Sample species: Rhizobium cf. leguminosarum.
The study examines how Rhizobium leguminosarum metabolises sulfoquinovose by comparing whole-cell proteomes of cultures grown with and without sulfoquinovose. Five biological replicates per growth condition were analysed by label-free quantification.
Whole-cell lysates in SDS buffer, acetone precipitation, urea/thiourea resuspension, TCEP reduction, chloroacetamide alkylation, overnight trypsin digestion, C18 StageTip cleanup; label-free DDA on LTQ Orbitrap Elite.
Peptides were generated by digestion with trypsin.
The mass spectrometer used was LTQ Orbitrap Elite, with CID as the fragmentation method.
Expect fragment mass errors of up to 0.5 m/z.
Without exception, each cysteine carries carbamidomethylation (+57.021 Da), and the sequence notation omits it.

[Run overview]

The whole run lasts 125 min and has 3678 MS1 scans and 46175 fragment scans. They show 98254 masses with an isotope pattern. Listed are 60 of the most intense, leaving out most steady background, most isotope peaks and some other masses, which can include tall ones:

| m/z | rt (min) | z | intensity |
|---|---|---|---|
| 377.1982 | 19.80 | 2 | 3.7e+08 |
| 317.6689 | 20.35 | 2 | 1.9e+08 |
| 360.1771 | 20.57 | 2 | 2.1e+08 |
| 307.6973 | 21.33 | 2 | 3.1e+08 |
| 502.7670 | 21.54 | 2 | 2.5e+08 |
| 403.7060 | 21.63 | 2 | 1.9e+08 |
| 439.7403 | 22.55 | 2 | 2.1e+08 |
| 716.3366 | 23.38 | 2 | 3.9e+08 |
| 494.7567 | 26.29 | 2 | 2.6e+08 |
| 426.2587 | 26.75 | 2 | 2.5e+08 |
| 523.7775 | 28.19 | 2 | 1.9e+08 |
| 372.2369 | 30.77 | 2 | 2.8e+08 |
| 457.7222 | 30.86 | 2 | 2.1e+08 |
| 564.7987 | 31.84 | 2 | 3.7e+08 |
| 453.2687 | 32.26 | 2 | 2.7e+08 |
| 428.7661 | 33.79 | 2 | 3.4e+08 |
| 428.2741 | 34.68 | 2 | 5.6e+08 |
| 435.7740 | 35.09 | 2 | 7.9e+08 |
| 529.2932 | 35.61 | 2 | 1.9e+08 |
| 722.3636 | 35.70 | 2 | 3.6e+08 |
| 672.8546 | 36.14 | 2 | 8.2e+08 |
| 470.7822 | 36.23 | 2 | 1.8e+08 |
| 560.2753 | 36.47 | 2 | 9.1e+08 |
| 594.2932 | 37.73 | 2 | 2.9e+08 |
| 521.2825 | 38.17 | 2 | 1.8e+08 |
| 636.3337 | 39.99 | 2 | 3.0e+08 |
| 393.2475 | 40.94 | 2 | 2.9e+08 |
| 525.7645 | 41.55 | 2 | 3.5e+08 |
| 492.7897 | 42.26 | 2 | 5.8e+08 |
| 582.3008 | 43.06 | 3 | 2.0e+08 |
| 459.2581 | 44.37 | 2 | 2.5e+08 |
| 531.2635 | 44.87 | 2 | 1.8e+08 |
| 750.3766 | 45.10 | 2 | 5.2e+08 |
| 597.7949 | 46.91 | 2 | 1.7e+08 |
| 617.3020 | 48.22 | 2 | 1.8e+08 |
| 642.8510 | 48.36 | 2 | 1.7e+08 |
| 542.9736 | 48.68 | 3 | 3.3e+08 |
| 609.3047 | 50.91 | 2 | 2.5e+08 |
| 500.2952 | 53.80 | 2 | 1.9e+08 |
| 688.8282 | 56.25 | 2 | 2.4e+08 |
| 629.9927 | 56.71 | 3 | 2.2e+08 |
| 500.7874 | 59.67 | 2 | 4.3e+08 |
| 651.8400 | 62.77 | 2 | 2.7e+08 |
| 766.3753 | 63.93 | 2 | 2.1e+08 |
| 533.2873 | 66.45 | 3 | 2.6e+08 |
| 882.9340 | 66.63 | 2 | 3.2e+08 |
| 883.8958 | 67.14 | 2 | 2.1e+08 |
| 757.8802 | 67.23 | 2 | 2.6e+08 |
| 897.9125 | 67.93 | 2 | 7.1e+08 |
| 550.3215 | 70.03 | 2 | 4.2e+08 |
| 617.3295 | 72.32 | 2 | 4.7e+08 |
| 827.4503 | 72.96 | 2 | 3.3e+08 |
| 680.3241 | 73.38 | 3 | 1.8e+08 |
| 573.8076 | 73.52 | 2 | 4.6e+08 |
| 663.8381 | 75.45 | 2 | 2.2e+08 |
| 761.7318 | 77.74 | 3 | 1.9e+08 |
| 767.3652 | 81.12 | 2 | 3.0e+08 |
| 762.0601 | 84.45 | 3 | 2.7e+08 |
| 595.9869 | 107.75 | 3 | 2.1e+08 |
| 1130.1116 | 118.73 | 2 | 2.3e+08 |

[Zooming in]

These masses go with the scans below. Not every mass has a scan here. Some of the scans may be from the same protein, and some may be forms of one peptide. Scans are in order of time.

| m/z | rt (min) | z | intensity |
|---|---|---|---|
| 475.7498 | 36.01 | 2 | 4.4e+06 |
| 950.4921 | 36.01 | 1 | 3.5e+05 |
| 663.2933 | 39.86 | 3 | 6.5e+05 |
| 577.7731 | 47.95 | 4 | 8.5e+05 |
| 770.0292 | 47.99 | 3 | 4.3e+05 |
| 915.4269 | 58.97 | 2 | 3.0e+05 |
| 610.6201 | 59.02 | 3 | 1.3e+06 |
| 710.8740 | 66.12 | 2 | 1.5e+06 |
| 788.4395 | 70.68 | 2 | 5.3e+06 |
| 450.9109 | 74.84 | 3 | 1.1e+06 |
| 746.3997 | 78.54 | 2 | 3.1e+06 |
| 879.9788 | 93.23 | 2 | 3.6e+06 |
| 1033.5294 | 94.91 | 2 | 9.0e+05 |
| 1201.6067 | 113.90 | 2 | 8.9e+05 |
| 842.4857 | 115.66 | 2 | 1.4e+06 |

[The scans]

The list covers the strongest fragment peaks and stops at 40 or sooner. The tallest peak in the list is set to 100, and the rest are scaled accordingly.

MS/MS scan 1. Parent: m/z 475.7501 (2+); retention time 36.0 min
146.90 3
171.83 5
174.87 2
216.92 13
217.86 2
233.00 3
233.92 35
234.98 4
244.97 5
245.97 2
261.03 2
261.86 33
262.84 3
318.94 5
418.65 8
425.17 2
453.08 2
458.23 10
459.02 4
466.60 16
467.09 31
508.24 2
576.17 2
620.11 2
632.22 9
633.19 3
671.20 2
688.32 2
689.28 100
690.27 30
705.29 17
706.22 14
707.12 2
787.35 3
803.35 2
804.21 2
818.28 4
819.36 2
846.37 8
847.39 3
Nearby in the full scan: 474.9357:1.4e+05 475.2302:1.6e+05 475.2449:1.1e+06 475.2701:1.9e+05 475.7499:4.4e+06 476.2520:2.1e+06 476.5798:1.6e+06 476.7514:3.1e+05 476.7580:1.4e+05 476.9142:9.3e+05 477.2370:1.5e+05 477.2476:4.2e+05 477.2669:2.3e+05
Best match: NFGGTDLVK (prob. 0.99)
Source protein: Amino acid ABC transporter substrate-binding protein (DLJ82_5135, A0A2Z4YN97, Rhizobium leguminosarum)
Ions assigned:
- 146.90: y(1)
- 632.22: y(6)
- 689.28: y(7)
- 418.65: y(8)^2
- 261.86: b(2)
- 318.94: b(3)
- 705.29: b(7)
- 804.21: b(8)
- 671.20: y(7)-18
- 818.28: y(8)-18
- 244.97: b(2)-17
- 787.35: b(8)-17
- 233.92: a(2)
- 467.09: parent-18^2
- 633.19: y(6) M+1
- 690.27: y(7) M+1

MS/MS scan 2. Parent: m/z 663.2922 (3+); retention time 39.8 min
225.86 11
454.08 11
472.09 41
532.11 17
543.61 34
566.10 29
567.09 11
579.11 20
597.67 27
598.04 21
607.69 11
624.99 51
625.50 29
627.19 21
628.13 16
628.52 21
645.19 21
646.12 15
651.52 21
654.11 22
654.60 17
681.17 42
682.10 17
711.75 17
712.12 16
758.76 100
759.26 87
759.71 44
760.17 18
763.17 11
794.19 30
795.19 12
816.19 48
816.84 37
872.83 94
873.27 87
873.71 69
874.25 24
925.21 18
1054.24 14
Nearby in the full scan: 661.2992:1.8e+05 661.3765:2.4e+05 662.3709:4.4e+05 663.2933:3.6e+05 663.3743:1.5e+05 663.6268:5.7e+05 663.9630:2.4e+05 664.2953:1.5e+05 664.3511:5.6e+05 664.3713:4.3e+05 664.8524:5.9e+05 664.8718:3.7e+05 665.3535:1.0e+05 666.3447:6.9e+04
Best match: DKLDPVHEEMIDCCAR (prob. 0.99)
Source protein: Transporter (GUK36_14215, A0A444ILU6, Rhizobium leguminosarum)
Ions assigned:
- 566.10: y(4)
- 681.17: y(5)
- 794.19: y(6)
- 925.21: y(7)
- 1054.24: y(8)
- 758.76: y(12)^2
- 816.19: y(13)^2
- 872.83: y(14)^2
- 624.99: y(15)^3
- 472.09: b(4)
- 532.11: b(9)^2
- 597.67: b(10)^2
- 654.11: b(11)^2
- 711.75: b(12)^2
- 454.08: b(4)-18
- 645.19: b(11)-18^2
- 567.09: y(4) M+1
- 682.10: y(5) M+1
- 795.19: y(6) M+1

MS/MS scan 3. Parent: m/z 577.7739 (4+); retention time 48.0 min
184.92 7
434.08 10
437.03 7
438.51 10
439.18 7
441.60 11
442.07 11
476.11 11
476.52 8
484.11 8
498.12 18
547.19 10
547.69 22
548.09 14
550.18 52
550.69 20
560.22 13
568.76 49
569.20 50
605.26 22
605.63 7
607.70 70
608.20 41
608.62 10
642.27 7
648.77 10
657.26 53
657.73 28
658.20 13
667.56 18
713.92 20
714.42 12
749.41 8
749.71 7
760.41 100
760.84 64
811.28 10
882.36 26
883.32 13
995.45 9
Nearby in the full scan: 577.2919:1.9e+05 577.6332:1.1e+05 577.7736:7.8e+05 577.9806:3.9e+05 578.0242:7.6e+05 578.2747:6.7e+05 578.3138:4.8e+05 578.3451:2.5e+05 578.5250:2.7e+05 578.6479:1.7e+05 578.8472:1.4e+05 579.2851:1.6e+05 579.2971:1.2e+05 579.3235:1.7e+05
Best match: AMGHGDEIAIVDGNYPGVEHAR (prob. 0.90)
Source protein: Transporter (GUK36_14215, A0A444ILU6, Rhizobium leguminosarum)
Ions assigned:
- 550.18: y(10)^2
- 607.70: y(11)^2
- 657.26: y(12)^2
- 713.92: y(13)^2
- 476.52: y(13)^3
- 749.41: y(14)^2
- 569.20: b(6)
- 811.28: b(8)
- 882.36: b(9)
- 441.60: b(9)^2
- 995.45: b(10)
- 498.12: b(10)^2
- 547.69: b(11)^2
- 605.26: b(12)^2
- 184.92: b(2)-18
- 883.32: b(9) M+1

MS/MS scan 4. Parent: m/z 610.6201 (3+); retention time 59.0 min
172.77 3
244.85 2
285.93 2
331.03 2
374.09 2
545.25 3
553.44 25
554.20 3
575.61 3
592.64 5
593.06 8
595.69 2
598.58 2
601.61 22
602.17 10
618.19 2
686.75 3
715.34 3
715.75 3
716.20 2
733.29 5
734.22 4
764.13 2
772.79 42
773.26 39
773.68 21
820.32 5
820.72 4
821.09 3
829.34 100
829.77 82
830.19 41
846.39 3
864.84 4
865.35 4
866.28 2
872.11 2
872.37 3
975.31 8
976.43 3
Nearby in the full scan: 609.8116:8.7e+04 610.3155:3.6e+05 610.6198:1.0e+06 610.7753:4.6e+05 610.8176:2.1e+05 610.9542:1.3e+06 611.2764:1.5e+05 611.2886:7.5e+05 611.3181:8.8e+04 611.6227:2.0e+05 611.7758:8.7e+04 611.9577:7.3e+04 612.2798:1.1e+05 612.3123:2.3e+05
Best match: TALDGALHDAMQDGTWK (prob. 0.90)
Source protein: Amino acid ABC transporter substrate-binding protein (DLJ82_5135, A0A2Z4YN97, Rhizobium leguminosarum)
Ions assigned:
- 865.35: y(7)
- 686.75: y(12)^2
- 715.34: y(13)^2
- 772.79: y(14)^2
- 829.34: y(15)^2
- 553.44: y(15)^3
- 864.84: y(16)^2
- 866.28: y(7) M+1

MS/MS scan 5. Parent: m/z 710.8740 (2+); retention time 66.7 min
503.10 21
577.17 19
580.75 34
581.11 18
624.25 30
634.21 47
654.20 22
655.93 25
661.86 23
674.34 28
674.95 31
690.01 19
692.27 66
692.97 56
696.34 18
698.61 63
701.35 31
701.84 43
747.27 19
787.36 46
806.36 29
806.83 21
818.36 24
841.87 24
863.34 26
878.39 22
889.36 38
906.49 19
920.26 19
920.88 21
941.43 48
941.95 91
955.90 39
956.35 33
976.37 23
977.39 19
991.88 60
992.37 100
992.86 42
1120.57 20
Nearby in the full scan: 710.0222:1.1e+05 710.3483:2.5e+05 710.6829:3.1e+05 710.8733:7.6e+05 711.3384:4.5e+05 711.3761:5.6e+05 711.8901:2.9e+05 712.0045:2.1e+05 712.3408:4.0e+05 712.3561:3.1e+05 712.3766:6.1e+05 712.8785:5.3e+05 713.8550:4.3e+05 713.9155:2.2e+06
Best match: FDVAVAAIGTTEAR (prob. 0.90)
Source protein: Amino acid ABC transporter substrate-binding protein (DLJ82_5135, A0A2Z4YN97, Rhizobium leguminosarum)
Ions assigned:
- 577.17: y(5)
- 634.21: y(6)
- 747.27: y(7)
- 818.36: y(8)
- 889.36: y(9)
- 674.34: b(7)
- 787.36: b(8)
- 701.84: parent-18^2

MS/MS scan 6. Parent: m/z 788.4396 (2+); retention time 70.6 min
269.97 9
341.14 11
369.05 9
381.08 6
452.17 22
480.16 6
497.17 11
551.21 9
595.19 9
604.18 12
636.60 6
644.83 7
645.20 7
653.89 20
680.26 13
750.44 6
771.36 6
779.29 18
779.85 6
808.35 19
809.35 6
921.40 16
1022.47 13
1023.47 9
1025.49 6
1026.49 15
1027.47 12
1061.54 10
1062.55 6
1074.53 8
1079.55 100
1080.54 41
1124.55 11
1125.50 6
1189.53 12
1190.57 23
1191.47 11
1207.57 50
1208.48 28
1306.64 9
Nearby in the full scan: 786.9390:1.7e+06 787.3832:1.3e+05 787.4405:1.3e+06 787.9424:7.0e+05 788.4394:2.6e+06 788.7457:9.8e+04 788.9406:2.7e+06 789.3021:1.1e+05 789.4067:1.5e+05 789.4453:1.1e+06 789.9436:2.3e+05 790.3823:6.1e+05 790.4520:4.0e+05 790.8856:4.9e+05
Best match: LGVVQGTLQEVYAAK (prob. 0.99)
Source protein: Amino acid ABC transporter substrate-binding protein (DLJ82_5135, A0A2Z4YN97, Rhizobium leguminosarum)
Ions assigned:
- 452.17: y(4)
- 551.21: y(5)
- 680.26: y(6)
- 808.35: y(7)
- 921.40: y(8)
- 1022.47: y(9)
- 1079.55: y(10)
- 1207.57: y(11)
- 604.18: y(11)^2
- 1306.64: y(12)
- 653.89: y(12)^2
- 269.97: b(3)
- 369.05: b(4)
- 497.17: b(5)
- 1025.49: b(10)
- 1124.55: b(11)
- 1061.54: y(10)-18
- 1189.53: y(11)-18
- 1190.57: y(11)-17
- 595.19: y(11)-18^2
- 644.83: y(12)-18^2
- 480.16: b(5)-17
- 750.44: b(8)-18
- 341.14: a(4)
- 779.29: parent-18^2
- 809.35: y(7) M+1
- 1023.47: y(9) M+1
- 1080.54: y(10) M+1
- 1125.50: b(11) M+1
- 1191.47: y(11)-17 M+1
- 1208.48: y(11) M+1

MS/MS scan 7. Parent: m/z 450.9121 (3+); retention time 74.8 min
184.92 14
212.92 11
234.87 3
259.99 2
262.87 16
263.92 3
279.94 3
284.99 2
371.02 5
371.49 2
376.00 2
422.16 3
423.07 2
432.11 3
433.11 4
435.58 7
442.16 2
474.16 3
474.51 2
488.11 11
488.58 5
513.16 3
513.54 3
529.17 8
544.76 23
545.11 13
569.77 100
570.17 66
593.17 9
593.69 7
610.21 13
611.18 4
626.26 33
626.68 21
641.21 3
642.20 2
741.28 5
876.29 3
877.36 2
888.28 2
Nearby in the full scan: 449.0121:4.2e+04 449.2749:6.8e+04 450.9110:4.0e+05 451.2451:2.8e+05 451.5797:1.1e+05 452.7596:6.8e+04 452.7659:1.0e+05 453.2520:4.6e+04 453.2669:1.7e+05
Best match: no peptide assigned

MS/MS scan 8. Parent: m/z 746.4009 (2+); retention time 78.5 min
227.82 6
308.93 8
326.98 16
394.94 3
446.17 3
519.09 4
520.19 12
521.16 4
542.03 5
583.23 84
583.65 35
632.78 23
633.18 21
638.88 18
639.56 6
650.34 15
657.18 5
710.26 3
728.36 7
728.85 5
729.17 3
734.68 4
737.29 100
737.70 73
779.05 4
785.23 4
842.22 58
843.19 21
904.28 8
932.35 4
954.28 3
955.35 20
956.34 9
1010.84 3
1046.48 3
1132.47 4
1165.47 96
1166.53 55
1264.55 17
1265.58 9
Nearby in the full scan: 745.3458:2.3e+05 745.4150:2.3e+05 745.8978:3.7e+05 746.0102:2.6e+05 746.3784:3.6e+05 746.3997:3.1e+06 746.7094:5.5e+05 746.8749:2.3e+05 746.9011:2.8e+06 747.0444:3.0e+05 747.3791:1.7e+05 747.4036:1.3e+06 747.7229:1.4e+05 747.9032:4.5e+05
Best match: QVVPLIGQDFYGR (prob. 0.99)
Source protein: Transporter (GUK36_14215, A0A444ILU6, Rhizobium leguminosarum)
Ions assigned:
- 542.03: y(4)
- 657.18: y(5)
- 785.23: y(6)
- 842.22: y(7)
- 955.35: y(8)
- 1165.47: y(10)
- 583.23: y(10)^2
- 1264.55: y(11)
- 632.78: y(11)^2
- 326.98: b(3)
- 650.34: b(6)
- 308.93: b(3)-18
- 519.09: b(5)-18
- 520.19: b(5)-17
- 932.35: b(9)-18
- 737.29: parent-18^2
- 521.16: b(5)-17 M+1
- 843.19: y(7) M+1
- 956.34: y(8) M+1
- 1166.53: y(10) M+1
- 1265.58: y(11) M+1

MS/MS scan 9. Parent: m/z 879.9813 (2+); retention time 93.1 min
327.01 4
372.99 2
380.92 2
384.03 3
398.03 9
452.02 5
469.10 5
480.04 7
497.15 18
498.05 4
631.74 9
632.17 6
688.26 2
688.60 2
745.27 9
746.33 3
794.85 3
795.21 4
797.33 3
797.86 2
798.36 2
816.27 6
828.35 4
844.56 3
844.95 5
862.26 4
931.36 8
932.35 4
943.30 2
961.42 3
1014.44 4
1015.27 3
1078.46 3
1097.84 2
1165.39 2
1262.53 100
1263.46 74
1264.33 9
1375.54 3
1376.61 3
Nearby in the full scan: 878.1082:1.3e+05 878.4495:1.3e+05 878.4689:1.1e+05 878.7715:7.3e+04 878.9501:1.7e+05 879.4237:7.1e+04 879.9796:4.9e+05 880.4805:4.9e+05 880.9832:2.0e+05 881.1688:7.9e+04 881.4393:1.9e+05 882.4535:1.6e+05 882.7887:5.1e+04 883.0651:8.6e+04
Best match: VAVNIPSFDAPAGFVVR (prob. 0.99)
Source protein: Amino acid ABC transporter substrate-binding protein (DLJ82_5135, A0A2Z4YN97, Rhizobium leguminosarum)
Ions assigned:
- 372.99: y(3)
- 745.27: y(7)
- 816.27: y(8)
- 931.36: y(9)
- 1078.46: y(10)
- 1262.53: y(12)
- 631.74: y(12)^2
- 1375.54: y(13)
- 688.26: y(13)^2
- 794.85: y(15)^2
- 384.03: b(4)
- 497.15: b(5)
- 828.35: b(8)
- 943.30: b(9)
- 1014.44: b(10)
- 480.04: b(5)-17
- 469.10: a(5)
- 498.05: b(5) M+1
- 746.33: y(7) M+1
- 932.35: y(9) M+1
- 1015.27: b(10) M+1
- 1263.46: y(12) M+1
- 1376.61: y(13) M+1

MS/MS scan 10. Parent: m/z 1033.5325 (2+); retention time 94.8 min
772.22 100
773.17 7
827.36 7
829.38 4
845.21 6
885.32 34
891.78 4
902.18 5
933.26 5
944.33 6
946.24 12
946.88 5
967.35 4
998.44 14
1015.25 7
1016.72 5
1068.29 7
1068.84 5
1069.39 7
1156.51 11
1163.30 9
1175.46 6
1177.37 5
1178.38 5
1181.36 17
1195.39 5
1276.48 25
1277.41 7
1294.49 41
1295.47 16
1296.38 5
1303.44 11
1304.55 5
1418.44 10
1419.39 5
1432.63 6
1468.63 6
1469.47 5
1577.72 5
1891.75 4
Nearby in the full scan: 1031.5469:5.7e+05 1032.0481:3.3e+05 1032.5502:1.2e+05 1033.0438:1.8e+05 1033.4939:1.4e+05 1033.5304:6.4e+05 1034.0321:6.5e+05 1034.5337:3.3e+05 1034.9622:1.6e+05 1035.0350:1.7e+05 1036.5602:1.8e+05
Best match: VTFTGQEFSALLPSVANER (prob. 0.99)
Source protein: Amino acid ABC transporter substrate-binding protein (DLJ82_5135, A0A2Z4YN97, Rhizobium leguminosarum)
Ions assigned:
- 772.22: y(7)
- 885.32: y(8)
- 998.44: y(9)
- 1156.51: y(11)
- 1303.44: y(12)
- 1432.63: y(13)
- 933.26: y(17)^2
- 1068.29: b(10)
- 1181.36: b(11)
- 1294.49: b(12)
- 1577.72: b(15)
- 1891.75: b(18)
- 1163.30: b(11)-18
- 1276.48: b(12)-18
- 773.17: y(7) M+1
- 1295.47: b(12) M+1
- 1304.55: y(12) M+1

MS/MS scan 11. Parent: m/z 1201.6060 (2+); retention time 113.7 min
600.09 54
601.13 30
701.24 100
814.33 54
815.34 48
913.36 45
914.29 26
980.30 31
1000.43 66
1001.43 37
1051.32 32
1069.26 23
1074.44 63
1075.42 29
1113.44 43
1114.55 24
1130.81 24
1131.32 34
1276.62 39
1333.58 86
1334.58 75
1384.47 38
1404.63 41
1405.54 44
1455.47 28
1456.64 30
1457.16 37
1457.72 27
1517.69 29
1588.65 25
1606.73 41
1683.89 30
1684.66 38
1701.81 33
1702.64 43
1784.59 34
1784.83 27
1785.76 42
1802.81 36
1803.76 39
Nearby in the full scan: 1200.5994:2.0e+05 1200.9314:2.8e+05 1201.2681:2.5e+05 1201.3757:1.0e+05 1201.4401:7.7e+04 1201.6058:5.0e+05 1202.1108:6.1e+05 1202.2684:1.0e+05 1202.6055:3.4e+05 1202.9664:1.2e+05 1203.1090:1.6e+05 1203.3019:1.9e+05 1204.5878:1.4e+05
Best match: TVDFSDGYLAGYLSVLTPDAGIK (prob. 0.90)
Source protein: Amino acid ABC transporter substrate-binding protein (DLJ82_5135, A0A2Z4YN97, Rhizobium leguminosarum)
Ions assigned:
- 600.09: y(6)
- 701.24: y(7)
- 814.33: y(8)
- 913.36: y(9)
- 1000.43: y(10)
- 1113.44: y(11)
- 1276.62: y(12)
- 1333.58: y(13)
- 1404.63: y(14)
- 1517.69: y(15)
- 1069.26: b(10)
- 1588.65: b(15)
- 1701.81: b(16)
- 1802.81: b(17)
- 980.30: b(9)-18
- 1051.32: b(10)-18
- 1384.47: b(13)-18
- 1784.83: b(17)-18
- 914.29: y(9) M+1
- 1001.43: y(10) M+1
- 1114.55: y(11) M+1
- 1334.58: y(13) M+1
- 1405.54: y(14) M+1
- 1702.64: b(16) M+1
- 1803.76: b(17) M+1

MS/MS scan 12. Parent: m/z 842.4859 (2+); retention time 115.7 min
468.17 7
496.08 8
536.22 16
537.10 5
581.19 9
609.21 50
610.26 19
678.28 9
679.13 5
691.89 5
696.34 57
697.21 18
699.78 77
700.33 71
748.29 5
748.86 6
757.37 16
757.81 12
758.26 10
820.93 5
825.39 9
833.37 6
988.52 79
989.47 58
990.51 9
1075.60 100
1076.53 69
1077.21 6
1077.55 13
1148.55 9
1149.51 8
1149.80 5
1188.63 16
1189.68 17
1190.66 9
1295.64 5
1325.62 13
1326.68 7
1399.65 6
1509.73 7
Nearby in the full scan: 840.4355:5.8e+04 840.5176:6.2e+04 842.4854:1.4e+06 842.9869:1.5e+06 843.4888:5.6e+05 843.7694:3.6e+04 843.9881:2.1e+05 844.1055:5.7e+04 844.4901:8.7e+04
Best match: GLDPLLSPELLFTLR (prob. 0.99)
Source protein: Transporter (GUK36_14215, A0A444ILU6, Rhizobium leguminosarum)
Ions assigned:
- 536.22: y(4)
- 988.52: y(8)
- 1075.60: y(9)
- 1188.63: y(10)
- 699.78: y(12)^2
- 757.37: y(13)^2
- 496.08: b(5)
- 609.21: b(6)
- 696.34: b(7)
- 1148.55: b(11)
- 1295.64: b(12)
- 1509.73: b(14)
- 748.29: y(13)-18^2
- 678.28: b(7)-18
- 468.17: a(5)
- 581.19: a(6)
- 833.37: parent-18^2
- 537.10: y(4) M+1
- 610.26: b(6) M+1
- 679.13: b(7)-18 M+1
- 697.21: b(7) M+1
- 989.47: y(8) M+1
- 1076.53: y(9) M+1
- 1149.51: b(11) M+1

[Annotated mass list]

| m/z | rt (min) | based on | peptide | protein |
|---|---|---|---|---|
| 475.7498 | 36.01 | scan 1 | NFGGTDLVK | Amino acid ABC transporter substrate-binding protein (A0A2Z4YN97) |
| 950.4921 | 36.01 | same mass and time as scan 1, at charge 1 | NFGGTDLVK | Amino acid ABC transporter substrate-binding protein (A0A2Z4YN97) |
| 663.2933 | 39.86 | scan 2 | DKLDPVHEEMIDCCAR | Transporter (A0A444ILU6) |
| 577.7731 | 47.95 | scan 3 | AMGHGDEIAIVDGNYPGVEHAR | Transporter (A0A444ILU6) |
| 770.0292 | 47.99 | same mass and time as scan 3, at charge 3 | AMGHGDEIAIVDGNYPGVEHAR | Transporter (A0A444ILU6) |
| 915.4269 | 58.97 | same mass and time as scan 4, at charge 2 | TALDGALHDAMQDGTWK | Amino acid ABC transporter substrate-binding protein (A0A2Z4YN97) |
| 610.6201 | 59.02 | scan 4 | TALDGALHDAMQDGTWK | Amino acid ABC transporter substrate-binding protein (A0A2Z4YN97) |
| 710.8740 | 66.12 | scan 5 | FDVAVAAIGTTEAR | Amino acid ABC transporter substrate-binding protein (A0A2Z4YN97) |
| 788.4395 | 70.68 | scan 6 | LGVVQGTLQEVYAAK | Amino acid ABC transporter substrate-binding protein (A0A2Z4YN97) |
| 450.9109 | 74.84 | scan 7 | unknown | - |
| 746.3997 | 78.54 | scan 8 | QVVPLIGQDFYGR | Transporter (A0A444ILU6) |
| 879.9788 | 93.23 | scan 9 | VAVNIPSFDAPAGFVVR | Amino acid ABC transporter substrate-binding protein (A0A2Z4YN97) |
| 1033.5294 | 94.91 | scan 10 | VTFTGQEFSALLPSVANER | Amino acid ABC transporter substrate-binding protein (A0A2Z4YN97) |
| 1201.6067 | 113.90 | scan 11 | TVDFSDGYLAGYLSVLTPDAGIK | Amino acid ABC transporter substrate-binding protein (A0A2Z4YN97) |
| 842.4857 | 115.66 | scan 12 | GLDPLLSPELLFTLR | Transporter (A0A444ILU6) |

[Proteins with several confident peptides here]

- Scans 1, 4, 5, 6, 9, 10 and 11: 7 peptides of Amino acid ABC transporter substrate-binding protein (DLJ82_5135, A0A2Z4YN97, Rhizobium leguminosarum). These scans cover residues 87-119, 122-144, 154-177, 215-231 and 239-255 of its 275 residues.
- Scans 2, 3, 8 and 12: 4 peptides of Transporter (GUK36_14215, A0A444ILU6, Rhizobium leguminosarum). These scans cover residues 4-40, 81-96 and 102-114 of its 158 residues.